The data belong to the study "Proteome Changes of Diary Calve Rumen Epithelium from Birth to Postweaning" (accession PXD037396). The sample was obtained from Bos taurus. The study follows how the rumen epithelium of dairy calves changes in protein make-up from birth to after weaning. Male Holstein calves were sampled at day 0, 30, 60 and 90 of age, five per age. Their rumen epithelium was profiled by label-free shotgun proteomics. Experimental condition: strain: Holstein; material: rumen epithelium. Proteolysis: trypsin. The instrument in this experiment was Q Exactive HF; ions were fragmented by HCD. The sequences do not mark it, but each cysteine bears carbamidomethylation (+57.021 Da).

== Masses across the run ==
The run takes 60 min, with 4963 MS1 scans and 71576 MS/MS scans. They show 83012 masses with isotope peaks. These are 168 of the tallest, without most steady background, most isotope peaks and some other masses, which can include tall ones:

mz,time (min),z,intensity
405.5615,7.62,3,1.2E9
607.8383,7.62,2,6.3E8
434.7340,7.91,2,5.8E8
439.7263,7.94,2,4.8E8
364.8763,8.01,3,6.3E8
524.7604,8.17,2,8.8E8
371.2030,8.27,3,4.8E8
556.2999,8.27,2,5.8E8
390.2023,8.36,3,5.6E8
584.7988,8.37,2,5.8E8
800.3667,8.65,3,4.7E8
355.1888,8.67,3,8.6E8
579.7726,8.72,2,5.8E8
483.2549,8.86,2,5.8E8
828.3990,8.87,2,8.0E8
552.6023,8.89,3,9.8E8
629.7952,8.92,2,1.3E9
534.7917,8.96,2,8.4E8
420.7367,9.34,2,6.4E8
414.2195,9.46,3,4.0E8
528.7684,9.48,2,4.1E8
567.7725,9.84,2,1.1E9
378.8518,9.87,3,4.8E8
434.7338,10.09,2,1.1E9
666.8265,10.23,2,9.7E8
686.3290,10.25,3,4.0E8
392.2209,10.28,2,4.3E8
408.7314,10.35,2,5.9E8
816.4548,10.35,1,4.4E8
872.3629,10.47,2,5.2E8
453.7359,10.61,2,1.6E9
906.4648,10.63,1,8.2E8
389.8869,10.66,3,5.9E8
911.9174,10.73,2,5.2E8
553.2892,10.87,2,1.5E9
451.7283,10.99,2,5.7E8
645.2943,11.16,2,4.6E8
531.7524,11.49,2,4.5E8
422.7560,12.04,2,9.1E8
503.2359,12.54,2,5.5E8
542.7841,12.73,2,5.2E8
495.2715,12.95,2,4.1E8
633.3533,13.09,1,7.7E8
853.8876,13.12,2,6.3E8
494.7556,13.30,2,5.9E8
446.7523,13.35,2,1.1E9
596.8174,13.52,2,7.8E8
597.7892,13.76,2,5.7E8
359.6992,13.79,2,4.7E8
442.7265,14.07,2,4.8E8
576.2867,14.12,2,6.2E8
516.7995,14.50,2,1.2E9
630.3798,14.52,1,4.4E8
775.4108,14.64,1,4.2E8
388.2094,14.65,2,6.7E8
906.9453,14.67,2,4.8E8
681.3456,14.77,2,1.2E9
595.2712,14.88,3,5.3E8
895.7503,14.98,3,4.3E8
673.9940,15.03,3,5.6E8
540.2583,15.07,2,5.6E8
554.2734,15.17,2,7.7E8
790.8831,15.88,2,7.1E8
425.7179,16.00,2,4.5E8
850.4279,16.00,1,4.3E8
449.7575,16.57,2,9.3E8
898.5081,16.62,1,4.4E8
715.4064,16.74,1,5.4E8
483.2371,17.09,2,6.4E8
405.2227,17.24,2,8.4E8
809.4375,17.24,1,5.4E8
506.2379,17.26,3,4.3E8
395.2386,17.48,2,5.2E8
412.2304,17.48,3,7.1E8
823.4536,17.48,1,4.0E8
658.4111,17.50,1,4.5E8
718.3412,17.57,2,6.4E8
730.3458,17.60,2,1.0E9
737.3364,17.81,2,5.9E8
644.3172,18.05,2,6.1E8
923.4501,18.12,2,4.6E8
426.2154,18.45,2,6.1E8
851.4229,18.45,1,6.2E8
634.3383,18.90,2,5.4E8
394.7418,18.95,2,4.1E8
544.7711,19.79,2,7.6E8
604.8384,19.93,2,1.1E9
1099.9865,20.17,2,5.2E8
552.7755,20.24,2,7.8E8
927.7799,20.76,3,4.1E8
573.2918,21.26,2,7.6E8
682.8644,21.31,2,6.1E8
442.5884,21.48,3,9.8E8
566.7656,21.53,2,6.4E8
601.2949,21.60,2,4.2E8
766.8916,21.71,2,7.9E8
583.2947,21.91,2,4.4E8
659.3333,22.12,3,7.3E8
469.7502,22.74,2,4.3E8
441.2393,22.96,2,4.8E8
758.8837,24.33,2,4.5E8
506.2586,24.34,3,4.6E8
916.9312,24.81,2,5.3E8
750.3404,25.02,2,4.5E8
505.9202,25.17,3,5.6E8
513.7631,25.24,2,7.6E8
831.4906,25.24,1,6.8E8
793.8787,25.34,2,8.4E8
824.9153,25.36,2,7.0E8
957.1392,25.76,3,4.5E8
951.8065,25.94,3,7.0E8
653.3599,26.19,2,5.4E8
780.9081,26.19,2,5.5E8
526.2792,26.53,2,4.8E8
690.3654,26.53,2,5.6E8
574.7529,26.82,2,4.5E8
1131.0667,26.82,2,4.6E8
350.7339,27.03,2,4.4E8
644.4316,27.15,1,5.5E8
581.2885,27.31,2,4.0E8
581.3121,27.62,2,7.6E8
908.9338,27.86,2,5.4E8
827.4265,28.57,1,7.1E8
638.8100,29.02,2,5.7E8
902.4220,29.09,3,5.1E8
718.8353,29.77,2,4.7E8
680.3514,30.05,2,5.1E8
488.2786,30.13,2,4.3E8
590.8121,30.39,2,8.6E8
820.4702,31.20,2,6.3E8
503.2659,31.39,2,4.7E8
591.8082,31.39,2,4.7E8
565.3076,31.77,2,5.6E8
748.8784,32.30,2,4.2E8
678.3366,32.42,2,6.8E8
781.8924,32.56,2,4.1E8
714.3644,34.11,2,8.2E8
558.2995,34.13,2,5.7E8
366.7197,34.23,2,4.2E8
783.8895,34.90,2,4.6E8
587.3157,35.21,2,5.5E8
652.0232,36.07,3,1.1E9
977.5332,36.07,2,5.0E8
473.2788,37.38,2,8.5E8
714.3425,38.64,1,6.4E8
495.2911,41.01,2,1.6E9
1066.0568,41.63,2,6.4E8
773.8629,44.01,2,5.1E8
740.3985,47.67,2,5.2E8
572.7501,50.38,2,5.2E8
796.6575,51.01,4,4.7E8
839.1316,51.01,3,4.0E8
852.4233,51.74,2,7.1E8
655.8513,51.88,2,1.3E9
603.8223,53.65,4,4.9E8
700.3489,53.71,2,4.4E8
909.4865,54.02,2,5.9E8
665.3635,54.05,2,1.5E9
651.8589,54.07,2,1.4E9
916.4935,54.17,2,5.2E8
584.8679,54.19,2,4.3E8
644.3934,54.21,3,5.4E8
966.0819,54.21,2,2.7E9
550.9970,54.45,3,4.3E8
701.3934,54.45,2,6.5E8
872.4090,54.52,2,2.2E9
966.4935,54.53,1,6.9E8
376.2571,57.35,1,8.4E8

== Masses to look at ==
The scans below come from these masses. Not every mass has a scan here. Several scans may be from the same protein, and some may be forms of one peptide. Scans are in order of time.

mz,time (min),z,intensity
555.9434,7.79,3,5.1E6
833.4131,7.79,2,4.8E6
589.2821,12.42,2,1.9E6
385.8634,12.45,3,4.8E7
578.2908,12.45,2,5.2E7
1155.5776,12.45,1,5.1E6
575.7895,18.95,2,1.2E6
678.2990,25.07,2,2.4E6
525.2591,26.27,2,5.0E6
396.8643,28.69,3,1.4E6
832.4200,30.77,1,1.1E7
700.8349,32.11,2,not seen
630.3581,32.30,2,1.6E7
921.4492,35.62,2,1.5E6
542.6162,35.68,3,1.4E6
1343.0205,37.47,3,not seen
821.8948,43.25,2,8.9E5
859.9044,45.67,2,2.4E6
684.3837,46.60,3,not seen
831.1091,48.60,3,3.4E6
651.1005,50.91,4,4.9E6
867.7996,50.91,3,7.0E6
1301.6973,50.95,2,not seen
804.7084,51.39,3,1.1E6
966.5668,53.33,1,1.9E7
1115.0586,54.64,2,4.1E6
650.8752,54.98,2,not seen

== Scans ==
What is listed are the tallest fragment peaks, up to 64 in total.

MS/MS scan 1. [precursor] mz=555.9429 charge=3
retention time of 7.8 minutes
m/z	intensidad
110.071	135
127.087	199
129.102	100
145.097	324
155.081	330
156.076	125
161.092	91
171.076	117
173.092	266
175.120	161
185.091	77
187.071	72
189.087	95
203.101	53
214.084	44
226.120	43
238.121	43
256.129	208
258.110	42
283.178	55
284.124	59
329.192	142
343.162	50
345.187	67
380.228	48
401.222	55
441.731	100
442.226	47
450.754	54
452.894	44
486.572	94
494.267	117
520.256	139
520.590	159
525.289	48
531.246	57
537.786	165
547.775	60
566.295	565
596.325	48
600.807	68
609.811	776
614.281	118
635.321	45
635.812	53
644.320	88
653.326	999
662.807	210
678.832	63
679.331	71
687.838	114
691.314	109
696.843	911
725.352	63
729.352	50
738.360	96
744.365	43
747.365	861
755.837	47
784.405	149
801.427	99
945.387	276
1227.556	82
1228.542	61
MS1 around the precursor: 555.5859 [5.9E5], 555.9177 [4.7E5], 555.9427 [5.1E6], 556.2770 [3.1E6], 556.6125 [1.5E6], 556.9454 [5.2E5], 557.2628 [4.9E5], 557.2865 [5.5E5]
Peptide call: ATTSSSGSSVSTAGRPGR
Confidence in the match: 0.99
Runners-up: none
From: Lamin-B2 (LMNB2, F1MJI7)
Matched peaks: 145.097 a2; 155.081 b2-H2O; 161.092 int TS-CO; 171.076 int TS-H2O; 173.092 b2; 175.120 y1; 185.091 int TT-H2O; 189.087 int TS; 203.101 int TT; 256.129 b3-H2O; 329.192 y3; 343.162 b4-H2O; 401.222 y8²⁺; 450.754 y9²⁺; 494.267 y10²⁺; 525.289 y5-NH3; 537.786 y11²⁺; 566.295 y12²⁺; 596.325 y6-NH3; 600.807 y13-H2O²⁺; 609.811 y13²⁺; 644.320 y14-H2O²⁺; 653.326 y14²⁺; 687.838 y15-H2O²⁺; 696.843 y15²⁺; 738.360 y16-H2O²⁺; 747.365 y16²⁺; 784.405 y8-NH3; 801.427 y8

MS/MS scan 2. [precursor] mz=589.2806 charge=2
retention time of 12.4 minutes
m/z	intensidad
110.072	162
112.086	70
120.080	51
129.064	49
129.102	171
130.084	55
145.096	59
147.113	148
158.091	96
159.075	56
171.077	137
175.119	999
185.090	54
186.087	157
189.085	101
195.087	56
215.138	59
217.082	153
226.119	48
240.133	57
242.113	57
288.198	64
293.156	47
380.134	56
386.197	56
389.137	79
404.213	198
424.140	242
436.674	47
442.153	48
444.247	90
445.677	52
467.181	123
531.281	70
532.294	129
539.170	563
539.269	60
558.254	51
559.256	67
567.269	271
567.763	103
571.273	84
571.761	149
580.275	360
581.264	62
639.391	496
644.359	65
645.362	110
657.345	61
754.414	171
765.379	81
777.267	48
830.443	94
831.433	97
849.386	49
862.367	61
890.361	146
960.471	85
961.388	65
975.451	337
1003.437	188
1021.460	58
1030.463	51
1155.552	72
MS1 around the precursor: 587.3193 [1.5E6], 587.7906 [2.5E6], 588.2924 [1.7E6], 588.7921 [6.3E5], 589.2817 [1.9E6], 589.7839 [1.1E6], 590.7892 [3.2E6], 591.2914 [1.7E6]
Peptide call: GAGTDDHTLIR plus a sodium ion in place of a proton (+21.982 Da), site not determined
Confidence in the match: 0.90
Runners-up: none
From: Annexin A5 (ANXA5, P81287)
Matched peaks: 110.072 immonium H; 112.086 immonium R-NH3; 129.064 b2; 158.091 a3; 159.075 int GT; 175.119 y1; 186.087 b3; 215.138 int TL; 288.198 y2; 380.134 b8-H2O²⁺; 389.137 b8²⁺; 424.140 b5; 436.674 b9-H2O²⁺; 445.677 b9²⁺; 539.170 b6; 580.275 precursor-H2O²⁺; 639.391 y5; 754.414 y6; 777.267 b8; 890.361 b9; 975.451 y8-NH3; 1003.437 b10

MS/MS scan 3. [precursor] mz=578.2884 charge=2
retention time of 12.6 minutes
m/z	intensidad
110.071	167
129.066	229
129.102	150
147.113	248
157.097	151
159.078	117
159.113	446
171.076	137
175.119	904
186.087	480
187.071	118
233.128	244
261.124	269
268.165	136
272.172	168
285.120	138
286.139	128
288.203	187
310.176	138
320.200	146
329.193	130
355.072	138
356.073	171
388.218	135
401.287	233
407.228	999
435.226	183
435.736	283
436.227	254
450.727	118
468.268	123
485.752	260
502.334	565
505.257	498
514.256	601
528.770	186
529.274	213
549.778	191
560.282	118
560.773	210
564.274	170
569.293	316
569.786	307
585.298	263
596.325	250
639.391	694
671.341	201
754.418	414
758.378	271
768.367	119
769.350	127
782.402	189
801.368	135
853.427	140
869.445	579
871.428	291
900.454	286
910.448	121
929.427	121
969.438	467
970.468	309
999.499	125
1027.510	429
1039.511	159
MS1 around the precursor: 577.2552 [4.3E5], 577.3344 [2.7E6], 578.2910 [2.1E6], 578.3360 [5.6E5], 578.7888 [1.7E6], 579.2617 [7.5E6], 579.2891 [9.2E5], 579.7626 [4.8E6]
Compared with scan 2, this peptide measures about 21.98 Da lighter. The peaks in common include scan 2's b2, b3, y1, y2, y5 and y6.
Peptide call: GAGTDDHTLIR
Confidence in the match: 0.99
Runners-up: none
From: Annexin A5 (ANXA5, P81287)
Matched peaks: 110.071 immonium H; 129.066 b2; 159.078 int GT; 175.119 y1; 186.087 b3; 288.203 y2; 320.200 y5²⁺; 401.287 y3; 435.226 y7²⁺; 485.752 y8²⁺; 502.334 y4; 505.257 y9-H2O²⁺; 514.256 y9²⁺; 549.778 y10²⁺; 639.391 y5; 754.418 y6; 869.445 y7; 1027.510 y9

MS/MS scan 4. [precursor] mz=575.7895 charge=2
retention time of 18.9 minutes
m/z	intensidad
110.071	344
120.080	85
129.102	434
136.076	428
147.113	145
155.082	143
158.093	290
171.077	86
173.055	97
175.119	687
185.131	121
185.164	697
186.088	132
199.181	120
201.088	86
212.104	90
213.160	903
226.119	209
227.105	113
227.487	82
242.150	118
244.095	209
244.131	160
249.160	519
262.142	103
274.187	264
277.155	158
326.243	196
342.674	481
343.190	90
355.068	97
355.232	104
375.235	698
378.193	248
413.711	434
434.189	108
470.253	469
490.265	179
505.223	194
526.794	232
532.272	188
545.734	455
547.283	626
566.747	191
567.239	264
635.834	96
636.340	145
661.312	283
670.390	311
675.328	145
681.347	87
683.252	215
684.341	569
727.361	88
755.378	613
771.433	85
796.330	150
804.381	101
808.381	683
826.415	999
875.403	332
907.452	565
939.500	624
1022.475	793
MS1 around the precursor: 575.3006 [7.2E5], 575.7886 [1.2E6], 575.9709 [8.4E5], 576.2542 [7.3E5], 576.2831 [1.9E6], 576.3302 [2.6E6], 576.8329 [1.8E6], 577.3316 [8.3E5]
Peptide call: KDVFEEEVR
Confidence in the match: 0.99
Runners-up: none
From: Lamin-B2 (LMNB2, F1MJI7)
Matched peaks: 120.080 immonium F; 158.093 y1-NH3; 175.119 y1; 226.119 b2-H2O; 227.105 b2-NH3; 244.131 b2; 274.187 y2; 490.265 b4; 532.272 y4; 661.312 y5; 808.381 y6; 907.452 y7; 1022.475 y8

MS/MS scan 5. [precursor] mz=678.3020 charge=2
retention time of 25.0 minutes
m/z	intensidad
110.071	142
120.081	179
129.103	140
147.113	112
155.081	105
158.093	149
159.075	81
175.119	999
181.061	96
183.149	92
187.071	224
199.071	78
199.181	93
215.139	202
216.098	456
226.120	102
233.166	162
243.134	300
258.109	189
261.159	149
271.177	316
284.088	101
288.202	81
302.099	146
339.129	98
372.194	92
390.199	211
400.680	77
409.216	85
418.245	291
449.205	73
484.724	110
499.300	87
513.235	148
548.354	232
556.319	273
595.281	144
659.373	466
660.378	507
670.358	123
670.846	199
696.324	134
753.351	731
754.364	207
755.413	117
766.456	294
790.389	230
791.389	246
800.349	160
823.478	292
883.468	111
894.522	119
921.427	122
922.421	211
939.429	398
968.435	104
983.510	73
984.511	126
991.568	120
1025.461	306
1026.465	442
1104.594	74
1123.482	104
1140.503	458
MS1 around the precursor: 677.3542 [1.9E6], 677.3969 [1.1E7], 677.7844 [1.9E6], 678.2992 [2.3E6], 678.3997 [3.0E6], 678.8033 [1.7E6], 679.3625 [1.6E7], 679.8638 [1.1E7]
Peptide call: SQNSWGTGESFR
Confidence in the match: 0.99
Runners-up: none
From: Lamin-B2 (LMNB2, F1MJI7)
Matched peaks: 120.081 immonium F; 158.093 y1-NH3; 175.119 y1; 199.071 b2-NH3; 216.098 b2; 409.216 y3; 595.281 y5; 696.324 y6; 753.351 y7; 921.427 y8-H2O; 939.429 y8; 1026.465 y9; 1123.482 y10-NH3; 1140.503 y10

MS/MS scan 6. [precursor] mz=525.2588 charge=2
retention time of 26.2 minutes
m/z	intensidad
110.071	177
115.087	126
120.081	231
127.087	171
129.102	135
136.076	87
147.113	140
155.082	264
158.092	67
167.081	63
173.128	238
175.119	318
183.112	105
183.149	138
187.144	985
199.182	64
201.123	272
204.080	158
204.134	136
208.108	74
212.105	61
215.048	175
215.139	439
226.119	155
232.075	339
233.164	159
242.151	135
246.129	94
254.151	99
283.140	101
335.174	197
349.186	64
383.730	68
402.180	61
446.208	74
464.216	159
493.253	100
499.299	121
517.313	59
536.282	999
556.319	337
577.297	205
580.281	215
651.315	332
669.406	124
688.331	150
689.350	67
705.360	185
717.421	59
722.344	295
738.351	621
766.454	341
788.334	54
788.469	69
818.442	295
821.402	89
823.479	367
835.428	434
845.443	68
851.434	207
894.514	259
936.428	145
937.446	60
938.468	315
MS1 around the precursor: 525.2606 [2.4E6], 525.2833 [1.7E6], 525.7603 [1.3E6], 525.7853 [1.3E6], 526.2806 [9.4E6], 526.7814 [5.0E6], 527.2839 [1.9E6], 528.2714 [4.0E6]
Peptide call: ACLQIEMGK
Confidence in the match: 0.99
Runners-up: none
From: Lamin-B2 (LMNB2, F1MJI7)
Matched peaks: 129.102 y1-H2O; 147.113 y1; 204.080 a2; 204.134 y2; 232.075 b2; 335.174 y3; 446.208 y4-H2O; 464.216 y4; 577.297 y5; 688.331 y6-NH3; 705.360 y6; 818.442 y7

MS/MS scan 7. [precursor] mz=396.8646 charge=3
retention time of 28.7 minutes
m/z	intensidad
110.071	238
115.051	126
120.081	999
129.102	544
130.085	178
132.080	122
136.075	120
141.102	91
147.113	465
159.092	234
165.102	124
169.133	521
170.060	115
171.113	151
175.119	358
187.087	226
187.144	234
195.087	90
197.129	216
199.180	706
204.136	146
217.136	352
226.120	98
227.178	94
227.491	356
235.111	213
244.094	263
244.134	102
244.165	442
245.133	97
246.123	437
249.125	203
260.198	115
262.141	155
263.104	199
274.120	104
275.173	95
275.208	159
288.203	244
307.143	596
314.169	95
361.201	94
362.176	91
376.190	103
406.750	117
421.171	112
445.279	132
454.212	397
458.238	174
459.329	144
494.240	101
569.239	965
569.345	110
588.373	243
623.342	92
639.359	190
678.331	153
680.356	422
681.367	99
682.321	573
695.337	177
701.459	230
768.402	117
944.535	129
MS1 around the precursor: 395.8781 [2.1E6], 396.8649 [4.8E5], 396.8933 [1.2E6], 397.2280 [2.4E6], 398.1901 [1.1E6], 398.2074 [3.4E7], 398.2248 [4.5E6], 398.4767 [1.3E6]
Peptide call: SWFEGHGLAGK
Confidence in the match: 0.99
Runners-up: none
From: Protein unc-45 homolog A (UNC45A, A5PKJ5)
Matched peaks: 110.071 immonium H; 120.081 immonium F; 129.102 y1-H2O; 130.085 y1-NH3; 147.113 y1; 159.092 immonium W; 204.136 y2; 246.123 a2; 274.120 b2; 275.173 y3; 376.190 y8-NH3²⁺; 445.279 y5; 458.238 y9²⁺; 639.359 y7; 768.402 y8

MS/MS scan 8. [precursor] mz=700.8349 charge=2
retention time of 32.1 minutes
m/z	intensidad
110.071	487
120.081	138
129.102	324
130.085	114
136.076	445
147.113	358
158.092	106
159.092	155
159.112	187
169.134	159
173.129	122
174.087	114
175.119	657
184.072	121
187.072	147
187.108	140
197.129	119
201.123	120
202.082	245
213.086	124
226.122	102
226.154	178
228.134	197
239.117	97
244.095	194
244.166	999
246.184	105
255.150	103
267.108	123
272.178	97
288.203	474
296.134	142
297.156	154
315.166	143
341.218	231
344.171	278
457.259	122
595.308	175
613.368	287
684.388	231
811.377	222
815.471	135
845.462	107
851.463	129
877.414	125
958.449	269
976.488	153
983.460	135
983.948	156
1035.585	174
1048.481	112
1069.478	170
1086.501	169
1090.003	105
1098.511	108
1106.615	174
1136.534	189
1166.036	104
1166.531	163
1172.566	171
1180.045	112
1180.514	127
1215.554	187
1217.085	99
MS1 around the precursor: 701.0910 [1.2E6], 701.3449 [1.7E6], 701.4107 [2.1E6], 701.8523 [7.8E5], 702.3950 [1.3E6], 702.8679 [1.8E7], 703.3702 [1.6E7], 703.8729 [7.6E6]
Peptide call: NSIQFTDGYEVK
Confidence in the match: 0.99
Runners-up: none
From: Ribosomal protein S6 kinase (RPS6KA3, A0A3Q1LHD8)
Matched peaks: 120.081 immonium F; 129.102 y1-H2O; 130.085 y1-NH3; 136.076 immonium Y; 147.113 y1; 174.087 a2; 184.072 b2-H2O; 202.082 b2; 246.184 y2; 297.156 b3-H2O; 315.166 b3; 595.308 y5; 811.377 y7; 958.449 y8; 1069.478 y9-NH3; 1086.501 y9

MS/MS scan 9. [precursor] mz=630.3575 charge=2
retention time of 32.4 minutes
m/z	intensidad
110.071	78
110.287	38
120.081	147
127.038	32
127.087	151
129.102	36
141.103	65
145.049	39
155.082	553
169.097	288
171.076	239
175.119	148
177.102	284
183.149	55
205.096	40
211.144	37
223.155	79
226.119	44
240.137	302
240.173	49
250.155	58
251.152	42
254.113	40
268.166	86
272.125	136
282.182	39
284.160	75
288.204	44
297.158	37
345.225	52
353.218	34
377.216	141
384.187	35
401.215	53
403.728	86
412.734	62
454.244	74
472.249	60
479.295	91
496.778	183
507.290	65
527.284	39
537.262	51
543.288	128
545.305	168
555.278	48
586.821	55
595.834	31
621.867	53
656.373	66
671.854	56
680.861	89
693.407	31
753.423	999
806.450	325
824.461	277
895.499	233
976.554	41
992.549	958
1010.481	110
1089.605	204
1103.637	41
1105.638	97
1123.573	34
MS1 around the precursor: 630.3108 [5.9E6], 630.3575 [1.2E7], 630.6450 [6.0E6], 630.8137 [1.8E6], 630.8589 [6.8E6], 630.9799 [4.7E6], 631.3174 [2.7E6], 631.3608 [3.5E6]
Peptide call: GPLPAAPLAAPER
Confidence in the match: 0.99
Runners-up: none
From: Reticulon (RTN4, F1N405)
Matched peaks: 127.087 a2; 141.103 int PA-CO; 155.082 b2; 169.097 int PA; 175.119 y1; 183.149 int PL-CO; 211.144 int PL; 240.173 a3; 250.155 b3-H2O; 268.166 b3; 282.182 int LPA; 353.218 int LPAA; 377.216 y7²⁺; 384.187 y3-NH3; 401.215 y3; 403.728 y8-H2O²⁺; 412.734 y8²⁺; 454.244 y4-H2O; 472.249 y4; 479.295 a6; 496.778 y10²⁺; 507.290 b6; 543.288 y5; 656.373 y6; 753.423 y7; 806.450 y8-H2O; 824.461 y8; 895.499 y9; 992.549 y10; 1105.638 y11

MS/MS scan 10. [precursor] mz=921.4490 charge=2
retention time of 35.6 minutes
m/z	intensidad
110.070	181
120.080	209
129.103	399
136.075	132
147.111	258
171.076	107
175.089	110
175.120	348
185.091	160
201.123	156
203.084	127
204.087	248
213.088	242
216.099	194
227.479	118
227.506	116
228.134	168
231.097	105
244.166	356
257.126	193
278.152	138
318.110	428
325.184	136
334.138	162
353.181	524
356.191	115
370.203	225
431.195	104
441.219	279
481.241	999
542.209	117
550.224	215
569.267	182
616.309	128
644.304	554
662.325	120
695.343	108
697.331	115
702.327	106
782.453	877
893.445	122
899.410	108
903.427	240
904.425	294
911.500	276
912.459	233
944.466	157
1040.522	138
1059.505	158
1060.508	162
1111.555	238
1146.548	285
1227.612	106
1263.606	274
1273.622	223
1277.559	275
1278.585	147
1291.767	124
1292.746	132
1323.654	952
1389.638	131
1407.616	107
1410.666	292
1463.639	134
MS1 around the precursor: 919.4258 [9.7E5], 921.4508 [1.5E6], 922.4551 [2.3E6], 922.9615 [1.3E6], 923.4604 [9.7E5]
Peptide call: AMDLSPDAEEPPATLGAR as its M+1 isotope
Confidence in the match: 0.99
Runners-up: none
From: Inverted formin-2 (INF2, A0AAA9SIE1)
Matched peaks: 175.089 a2; 175.120 y1; 203.084 b2; 318.110 b3; 431.195 b4; 542.209 int PDAEE; 662.325 y13²⁺; 697.331 y14-NH3²⁺; 782.453 y8; 911.500 y9; 1040.522 y10; 1111.555 y11; 1323.654 y13; 1407.616 b14-H2O; 1410.666 y14

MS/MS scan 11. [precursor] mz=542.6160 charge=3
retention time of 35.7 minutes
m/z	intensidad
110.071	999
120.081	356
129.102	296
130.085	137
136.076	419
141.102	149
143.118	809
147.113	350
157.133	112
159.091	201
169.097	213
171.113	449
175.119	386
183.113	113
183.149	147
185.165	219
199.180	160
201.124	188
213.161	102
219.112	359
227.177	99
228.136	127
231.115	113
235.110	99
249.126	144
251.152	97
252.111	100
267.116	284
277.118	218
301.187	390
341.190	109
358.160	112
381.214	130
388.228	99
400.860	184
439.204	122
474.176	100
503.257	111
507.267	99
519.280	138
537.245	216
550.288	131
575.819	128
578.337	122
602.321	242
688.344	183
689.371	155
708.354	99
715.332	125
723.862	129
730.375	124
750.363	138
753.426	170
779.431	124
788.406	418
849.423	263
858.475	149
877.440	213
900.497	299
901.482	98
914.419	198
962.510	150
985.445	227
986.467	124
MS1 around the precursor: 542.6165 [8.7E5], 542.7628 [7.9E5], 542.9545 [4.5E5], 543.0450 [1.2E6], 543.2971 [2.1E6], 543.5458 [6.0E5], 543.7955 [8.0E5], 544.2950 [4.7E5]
Peptide call: IPNSTHVFTTFYAK
Confidence in the match: 0.90
Runners-up: none
From: Transmembrane protein 70, mitochondrial (TMEM70, A6H773)
Matched peaks: 110.071 immonium H; 120.081 immonium F; 129.102 y1-H2O; 130.085 y1-NH3; 136.076 immonium Y; 147.113 y1; 183.149 a2; 201.124 y2-NH3; 381.214 y3; 537.245 int PNSTH; 708.354 y12²⁺; 730.375 y6; 877.440 y7

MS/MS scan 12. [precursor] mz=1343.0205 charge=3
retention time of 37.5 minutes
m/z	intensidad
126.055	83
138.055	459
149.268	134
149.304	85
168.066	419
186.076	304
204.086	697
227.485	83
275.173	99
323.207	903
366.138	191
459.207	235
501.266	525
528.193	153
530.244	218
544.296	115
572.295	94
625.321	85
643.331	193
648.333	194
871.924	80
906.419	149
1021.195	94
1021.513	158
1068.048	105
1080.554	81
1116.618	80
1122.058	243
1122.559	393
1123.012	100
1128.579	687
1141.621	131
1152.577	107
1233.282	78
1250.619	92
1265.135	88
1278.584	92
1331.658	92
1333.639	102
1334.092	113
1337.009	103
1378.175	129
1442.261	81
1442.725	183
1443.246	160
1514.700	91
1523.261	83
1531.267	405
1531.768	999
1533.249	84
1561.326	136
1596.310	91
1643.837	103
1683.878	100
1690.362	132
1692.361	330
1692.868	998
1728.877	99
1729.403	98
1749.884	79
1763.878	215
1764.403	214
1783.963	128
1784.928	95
Peptide call: no peptide assigned

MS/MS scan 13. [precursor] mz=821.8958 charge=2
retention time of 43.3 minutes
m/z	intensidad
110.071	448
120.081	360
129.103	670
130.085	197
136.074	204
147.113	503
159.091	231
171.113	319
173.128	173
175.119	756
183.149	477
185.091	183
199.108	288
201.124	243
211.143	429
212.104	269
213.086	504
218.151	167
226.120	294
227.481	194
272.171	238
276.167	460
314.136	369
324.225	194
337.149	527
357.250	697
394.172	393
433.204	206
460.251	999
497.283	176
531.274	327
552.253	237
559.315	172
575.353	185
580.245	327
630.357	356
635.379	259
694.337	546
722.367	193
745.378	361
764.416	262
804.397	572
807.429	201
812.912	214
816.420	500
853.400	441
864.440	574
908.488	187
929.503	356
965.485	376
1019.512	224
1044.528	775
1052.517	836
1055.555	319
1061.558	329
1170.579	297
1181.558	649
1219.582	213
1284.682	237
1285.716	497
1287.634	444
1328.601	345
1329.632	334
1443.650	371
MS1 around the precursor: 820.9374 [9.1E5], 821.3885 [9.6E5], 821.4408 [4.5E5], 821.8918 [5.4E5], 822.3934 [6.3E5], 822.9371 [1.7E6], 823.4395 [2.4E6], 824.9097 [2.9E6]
Peptide call: EPQGWDLADAVPTSR as its M+1 isotope
Confidence in the match: 0.99
Runners-up: none
From: Inverted formin-2 (INF2, A0AAA9SIE1)
Matched peaks: 159.091 immonium W; 175.119 y1; 199.108 a2; 337.149 b3-H2O; 394.172 b4-H2O; 460.251 y4; 559.315 y5; 580.245 b5-H2O; 630.357 y6; 745.378 y7; 816.420 y8; 929.503 y9; 1044.528 y10; 1287.634 y12

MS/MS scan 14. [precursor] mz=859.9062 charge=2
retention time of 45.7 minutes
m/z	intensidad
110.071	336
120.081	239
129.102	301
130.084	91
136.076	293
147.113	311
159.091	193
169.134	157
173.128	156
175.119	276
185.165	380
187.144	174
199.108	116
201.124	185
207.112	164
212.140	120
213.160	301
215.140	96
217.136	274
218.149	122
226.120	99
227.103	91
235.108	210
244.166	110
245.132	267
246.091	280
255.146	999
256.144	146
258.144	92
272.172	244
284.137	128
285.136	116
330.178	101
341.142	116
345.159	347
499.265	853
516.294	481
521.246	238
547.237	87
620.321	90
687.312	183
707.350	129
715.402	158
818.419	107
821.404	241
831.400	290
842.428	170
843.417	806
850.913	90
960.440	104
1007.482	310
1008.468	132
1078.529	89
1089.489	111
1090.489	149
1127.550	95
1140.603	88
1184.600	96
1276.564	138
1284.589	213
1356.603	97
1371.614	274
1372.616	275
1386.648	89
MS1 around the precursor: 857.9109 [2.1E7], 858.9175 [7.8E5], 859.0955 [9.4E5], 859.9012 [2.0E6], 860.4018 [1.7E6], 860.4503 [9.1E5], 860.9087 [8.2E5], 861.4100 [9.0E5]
Peptide call: FSLSGGYWNSVSDTAK
Confidence in the match: 0.99
Runners-up: none
From: Ribosomal protein S6 kinase (RPS6KA3, A0A3Q1LHD8)
Matched peaks: 120.081 immonium F; 129.102 y1-H2O; 130.084 y1-NH3; 136.076 immonium Y; 147.113 y1; 159.091 immonium W; 201.124 y2-NH3; 207.112 a2; 218.149 y2; 235.108 b2; 258.144 int LSG; 330.178 b3-H2O; 620.321 y6; 707.350 y7; 821.404 y8; 850.913 precursor-H2O²⁺; 1007.482 y9; 1284.589 y12; 1371.614 y13; 1372.616 y13+i

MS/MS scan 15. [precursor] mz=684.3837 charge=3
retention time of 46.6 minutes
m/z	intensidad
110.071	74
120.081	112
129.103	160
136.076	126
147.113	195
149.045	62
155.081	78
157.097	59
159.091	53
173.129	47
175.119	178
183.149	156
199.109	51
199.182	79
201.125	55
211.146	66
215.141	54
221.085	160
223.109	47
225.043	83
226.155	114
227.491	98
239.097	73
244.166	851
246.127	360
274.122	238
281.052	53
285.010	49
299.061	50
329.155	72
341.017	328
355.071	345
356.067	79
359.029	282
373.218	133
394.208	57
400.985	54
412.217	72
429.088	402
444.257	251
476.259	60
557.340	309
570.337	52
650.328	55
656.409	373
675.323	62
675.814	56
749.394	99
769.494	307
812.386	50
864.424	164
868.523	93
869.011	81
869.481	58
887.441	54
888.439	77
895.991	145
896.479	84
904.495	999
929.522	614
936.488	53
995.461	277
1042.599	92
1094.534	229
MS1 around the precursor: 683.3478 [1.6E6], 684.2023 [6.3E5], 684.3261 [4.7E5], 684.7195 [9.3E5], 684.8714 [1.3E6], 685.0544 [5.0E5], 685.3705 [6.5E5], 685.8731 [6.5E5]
Peptide call: no peptide assigned

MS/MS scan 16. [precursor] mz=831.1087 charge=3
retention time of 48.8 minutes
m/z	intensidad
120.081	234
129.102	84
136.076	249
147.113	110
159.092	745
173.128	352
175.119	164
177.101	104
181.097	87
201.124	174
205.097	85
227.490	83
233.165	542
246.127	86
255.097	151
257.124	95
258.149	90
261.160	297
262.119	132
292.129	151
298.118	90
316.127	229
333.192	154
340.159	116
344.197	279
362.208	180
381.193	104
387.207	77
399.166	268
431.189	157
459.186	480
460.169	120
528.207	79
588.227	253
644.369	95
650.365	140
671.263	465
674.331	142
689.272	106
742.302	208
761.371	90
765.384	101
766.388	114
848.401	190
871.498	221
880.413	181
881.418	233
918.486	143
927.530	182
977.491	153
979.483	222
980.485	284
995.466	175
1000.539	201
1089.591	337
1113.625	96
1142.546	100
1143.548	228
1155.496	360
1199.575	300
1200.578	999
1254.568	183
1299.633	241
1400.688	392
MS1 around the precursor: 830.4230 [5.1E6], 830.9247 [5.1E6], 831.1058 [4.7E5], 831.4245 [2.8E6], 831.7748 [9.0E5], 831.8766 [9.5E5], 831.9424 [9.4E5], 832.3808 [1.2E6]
Peptide call: AGQTVTVWAAGAGVAHSPPSTLVWK
Confidence in the match: 0.60
Runners-up: none
From: Lamin-B2 (LMNB2, F1MJI7), if the peptide is right
Matched peaks: 129.102 y1-H2O; 147.113 y1; 159.092 immonium W; 257.124 b3; 333.192 y2; 340.159 b4-H2O; 927.530 y8
Likely also present: FITVGYVDDTQFVR [z=2] - 175.119 y1; 261.160 b2; 362.208 b3; 650.365 y5; 765.384 y6; 880.413 y7; 979.483 y8; 1142.546 y9; 1199.575 y10

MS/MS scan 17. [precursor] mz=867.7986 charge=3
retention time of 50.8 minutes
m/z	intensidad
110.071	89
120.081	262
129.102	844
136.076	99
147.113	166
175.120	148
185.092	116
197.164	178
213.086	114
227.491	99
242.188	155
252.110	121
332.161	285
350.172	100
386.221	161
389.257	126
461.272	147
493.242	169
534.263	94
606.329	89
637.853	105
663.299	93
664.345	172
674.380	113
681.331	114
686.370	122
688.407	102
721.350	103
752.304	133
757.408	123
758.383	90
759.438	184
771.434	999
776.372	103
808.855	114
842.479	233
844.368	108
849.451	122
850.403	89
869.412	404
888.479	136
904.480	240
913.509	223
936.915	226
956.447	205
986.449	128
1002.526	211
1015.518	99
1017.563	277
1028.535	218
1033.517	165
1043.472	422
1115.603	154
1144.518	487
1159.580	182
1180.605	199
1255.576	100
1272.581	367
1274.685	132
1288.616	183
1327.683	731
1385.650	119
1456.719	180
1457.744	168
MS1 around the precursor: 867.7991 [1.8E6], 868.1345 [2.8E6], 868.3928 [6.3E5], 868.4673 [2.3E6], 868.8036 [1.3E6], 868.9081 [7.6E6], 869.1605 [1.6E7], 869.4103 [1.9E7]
Peptide call: KISELDAFLKEPDLNEANLSNLK
Confidence in the match: 0.99
Runners-up: none
From: Proteasome activator complex subunit 1 (PSME1, Q4U5R3)
Matched peaks: 120.081 immonium F; 129.102 y1-H2O; 147.113 y1; 242.188 b2; 389.257 int FLK; 461.272 y4; 637.853 b11²⁺; 664.345 y12²⁺; 686.370 b6; 688.407 y6; 757.408 b7; 759.438 y7; 849.451 y15²⁺; 888.479 y8; 904.480 b8; 1002.526 y9; 1017.563 b9; 1115.603 y10; 1180.605 y21²⁺; 1274.685 b11; 1327.683 y12; 1456.719 y13

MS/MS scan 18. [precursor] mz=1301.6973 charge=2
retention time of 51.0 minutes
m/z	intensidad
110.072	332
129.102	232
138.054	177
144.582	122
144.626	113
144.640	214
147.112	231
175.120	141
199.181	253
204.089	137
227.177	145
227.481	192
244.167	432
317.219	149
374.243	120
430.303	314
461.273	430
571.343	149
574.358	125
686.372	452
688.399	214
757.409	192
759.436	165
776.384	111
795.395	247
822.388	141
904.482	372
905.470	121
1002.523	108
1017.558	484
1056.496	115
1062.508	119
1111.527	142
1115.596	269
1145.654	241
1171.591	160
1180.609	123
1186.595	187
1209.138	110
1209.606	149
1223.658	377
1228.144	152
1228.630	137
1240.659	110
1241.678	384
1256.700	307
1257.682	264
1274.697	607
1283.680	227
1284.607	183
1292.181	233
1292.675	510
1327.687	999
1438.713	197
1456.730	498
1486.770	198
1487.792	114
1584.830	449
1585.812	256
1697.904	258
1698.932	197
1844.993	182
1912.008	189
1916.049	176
Peptide call: KISELDAFLKEPDLNEANLSNLK as its M+1 isotope
Confidence in the match: 0.99
Runners-up: none
From: Proteasome activator complex subunit 1 (PSME1, Q4U5R3)
Matched peaks: 129.102 y1-H2O; 147.112 y1; 374.243 y3; 461.273 y4; 571.343 b5; 574.358 y5; 686.372 b6; 688.399 y6; 757.409 b7; 759.436 y7; 904.482 b8; 1002.523 y9; 1017.558 b9; 1115.596 y10; 1145.654 b10; 1171.591 b21²⁺; 1180.609 y21²⁺; 1228.144 b22²⁺; 1228.630 y22-NH3²⁺; 1256.700 b11-H2O; 1257.682 b11-NH3; 1274.697 b11; 1292.181 precursor-H2O²⁺; 1292.675 precursor-NH3²⁺; 1327.687 y12; 1438.713 y13-H2O; 1456.730 y13; 1486.770 b13; 1584.830 y14; 1697.904 y15; 1844.993 y16; 1916.049 y17

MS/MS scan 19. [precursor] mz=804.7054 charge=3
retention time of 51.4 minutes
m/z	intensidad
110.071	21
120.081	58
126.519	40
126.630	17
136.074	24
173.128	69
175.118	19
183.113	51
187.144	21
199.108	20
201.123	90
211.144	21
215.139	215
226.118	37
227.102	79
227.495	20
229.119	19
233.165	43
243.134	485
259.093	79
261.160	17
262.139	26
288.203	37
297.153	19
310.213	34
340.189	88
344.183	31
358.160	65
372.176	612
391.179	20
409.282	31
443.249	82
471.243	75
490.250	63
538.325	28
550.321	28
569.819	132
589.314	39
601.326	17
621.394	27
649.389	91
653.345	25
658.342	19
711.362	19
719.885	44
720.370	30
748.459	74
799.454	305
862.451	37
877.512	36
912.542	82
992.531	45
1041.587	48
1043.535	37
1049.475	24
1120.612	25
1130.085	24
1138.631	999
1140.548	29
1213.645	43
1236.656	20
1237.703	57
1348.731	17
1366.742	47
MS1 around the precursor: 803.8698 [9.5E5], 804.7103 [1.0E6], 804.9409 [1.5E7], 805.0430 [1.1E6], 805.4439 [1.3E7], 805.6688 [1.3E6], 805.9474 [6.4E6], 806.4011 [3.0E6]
Peptide call: SLNPMFNHTMVYDGFGPTDLR
Confidence in the match: 0.90
Runners-up: none
From: Synaptotagmin-like protein 1 (SYTL1, E1BBK9)
Matched peaks: 110.071 immonium H; 120.081 immonium F; 136.074 immonium Y; 173.128 a2; 175.118 y1; 183.113 b2-H2O; 201.123 b2; 288.203 y2; 297.153 b3-H2O; 601.326 y5; 658.342 y6; 862.451 y8; 1049.475 y18²⁺; 1140.548 y10

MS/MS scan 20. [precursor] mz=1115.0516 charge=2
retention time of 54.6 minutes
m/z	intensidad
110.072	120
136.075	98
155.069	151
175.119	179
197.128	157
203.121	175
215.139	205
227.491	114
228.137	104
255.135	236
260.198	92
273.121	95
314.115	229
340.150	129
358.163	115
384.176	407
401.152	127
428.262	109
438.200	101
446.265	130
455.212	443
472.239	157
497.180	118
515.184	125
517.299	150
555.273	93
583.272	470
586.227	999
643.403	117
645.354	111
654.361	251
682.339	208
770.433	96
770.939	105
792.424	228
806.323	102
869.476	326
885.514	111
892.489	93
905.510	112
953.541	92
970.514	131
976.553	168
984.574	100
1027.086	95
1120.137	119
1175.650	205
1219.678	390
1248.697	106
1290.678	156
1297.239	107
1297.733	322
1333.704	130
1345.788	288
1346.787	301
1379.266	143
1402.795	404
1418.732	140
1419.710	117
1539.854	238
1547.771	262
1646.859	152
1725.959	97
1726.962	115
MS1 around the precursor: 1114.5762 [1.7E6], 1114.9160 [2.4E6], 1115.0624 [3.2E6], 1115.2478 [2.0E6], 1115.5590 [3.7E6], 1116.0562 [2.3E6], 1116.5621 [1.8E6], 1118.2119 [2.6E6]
Peptide call: [+26.0157]-IDEAQVEQDAQALFQAGELK
Confidence in the match: 0.90
Runners-up: none
From: Annexin A5 (ANXA5, P81287)
Matched peaks: 255.135 b2; 260.198 y2; 384.176 b3; 446.265 y4; 455.212 b4; 517.299 y5; 583.272 b5; 645.354 y6; 682.339 b6; 792.424 y7; 905.510 y8; 976.553 y9; 1175.650 y11; 1290.678 y12; 1418.732 y13; 1547.771 y14; 1646.859 y15

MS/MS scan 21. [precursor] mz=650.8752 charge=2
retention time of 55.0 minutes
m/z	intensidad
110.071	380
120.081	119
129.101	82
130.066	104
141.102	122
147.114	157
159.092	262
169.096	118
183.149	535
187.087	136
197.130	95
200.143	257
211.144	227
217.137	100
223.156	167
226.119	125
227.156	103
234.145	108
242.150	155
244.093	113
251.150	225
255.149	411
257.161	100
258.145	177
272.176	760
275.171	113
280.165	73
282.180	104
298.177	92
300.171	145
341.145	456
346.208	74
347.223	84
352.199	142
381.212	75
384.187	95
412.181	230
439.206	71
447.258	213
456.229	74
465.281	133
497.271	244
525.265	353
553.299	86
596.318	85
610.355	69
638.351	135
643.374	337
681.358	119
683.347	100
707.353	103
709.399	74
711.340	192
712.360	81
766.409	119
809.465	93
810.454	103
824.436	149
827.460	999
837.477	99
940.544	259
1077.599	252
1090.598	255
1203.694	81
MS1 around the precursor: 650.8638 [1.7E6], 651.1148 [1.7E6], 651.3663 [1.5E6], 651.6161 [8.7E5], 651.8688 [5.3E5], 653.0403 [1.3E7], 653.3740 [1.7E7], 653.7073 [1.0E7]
Peptide call: PLAEDITTILSK
Confidence in the match: 0.55
Runners-up: none
From: Vitamin D-binding protein (GC, Q3MHN5), if the peptide is right
Matched peaks: 129.101 y1-H2O; 147.114 y1; 183.149 a2; 211.144 b2; 234.145 y2; 282.180 b3; 347.223 y3; 1090.598 y10; 1203.694 y11

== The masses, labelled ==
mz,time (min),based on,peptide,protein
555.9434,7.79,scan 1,ATTSSSGSSVSTAGRPGR,LMNB2
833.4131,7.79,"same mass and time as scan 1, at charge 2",ATTSSSGSSVSTAGRPGR,LMNB2
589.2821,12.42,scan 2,GAGTDDHTLIR + a sodium ion in place of a proton (+21.982 Da) (site open),ANXA5
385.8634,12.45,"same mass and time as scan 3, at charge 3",GAGTDDHTLIR,ANXA5
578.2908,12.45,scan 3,GAGTDDHTLIR,ANXA5
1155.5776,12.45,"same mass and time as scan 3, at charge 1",GAGTDDHTLIR,ANXA5
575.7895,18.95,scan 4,KDVFEEEVR,LMNB2
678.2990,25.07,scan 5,SQNSWGTGESFR,LMNB2
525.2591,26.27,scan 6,ACLQIEMGK,LMNB2
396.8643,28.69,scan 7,SWFEGHGLAGK,UNC45A
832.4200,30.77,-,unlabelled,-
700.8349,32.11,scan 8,NSIQFTDGYEVK,RPS6KA3
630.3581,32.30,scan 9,GPLPAAPLAAPER,RTN4
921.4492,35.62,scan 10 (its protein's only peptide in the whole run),AMDLSPDAEEPPATLGAR as its M+1 isotope,INF2 (rests on one peptide)
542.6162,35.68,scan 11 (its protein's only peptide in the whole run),IPNSTHVFTTFYAK,TMEM70 (rests on one peptide)
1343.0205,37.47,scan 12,unlabelled,-
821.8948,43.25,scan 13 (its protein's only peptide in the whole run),EPQGWDLADAVPTSR as its M+1 isotope,INF2 (rests on one peptide)
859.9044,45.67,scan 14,FSLSGGYWNSVSDTAK,RPS6KA3
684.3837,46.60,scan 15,unlabelled,-
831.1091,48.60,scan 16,AGQTVTVWAAGAGVAHSPPSTLVWK (uncertain),"LMNB2, if the peptide is right"
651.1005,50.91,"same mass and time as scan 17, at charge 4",KISELDAFLKEPDLNEANLSNLK,PSME1
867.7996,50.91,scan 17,KISELDAFLKEPDLNEANLSNLK,PSME1
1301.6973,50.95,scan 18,KISELDAFLKEPDLNEANLSNLK as its M+1 isotope,PSME1
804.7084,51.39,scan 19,SLNPMFNHTMVYDGFGPTDLR,SYTL1
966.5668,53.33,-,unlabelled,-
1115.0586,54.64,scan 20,[+26.0157]-IDEAQVEQDAQALFQAGELK,ANXA5
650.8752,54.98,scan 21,PLAEDITTILSK (uncertain),"GC, if the peptide is right"

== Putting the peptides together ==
- Scans 1, 4, 5 and 6: 4 peptides of Lamin-B2 (LMNB2, F1MJI7). These scans cover residues 119-127, 227-235, 421-438 and 557-568 of its 628 residues. Scan 16 may belong here too.
- Scans 2, 3 and 20: 2 peptides of Annexin A5 (ANXA5, P81287). These scans cover residues 167-186 and 261-271 of its 321 residues.
- Scans 8 and 14: 2 peptides of Ribosomal protein S6 kinase (RPS6KA3, A0A3Q1LHD8). These scans cover residues 428-439 and 652-667 of its 754 residues.
- Scans 10 and 13: 2 peptides of Inverted formin-2 (INF2, A0AAA9SIE1). These scans cover residues 1058-1072 and 1138-1155 of its 1262 residues.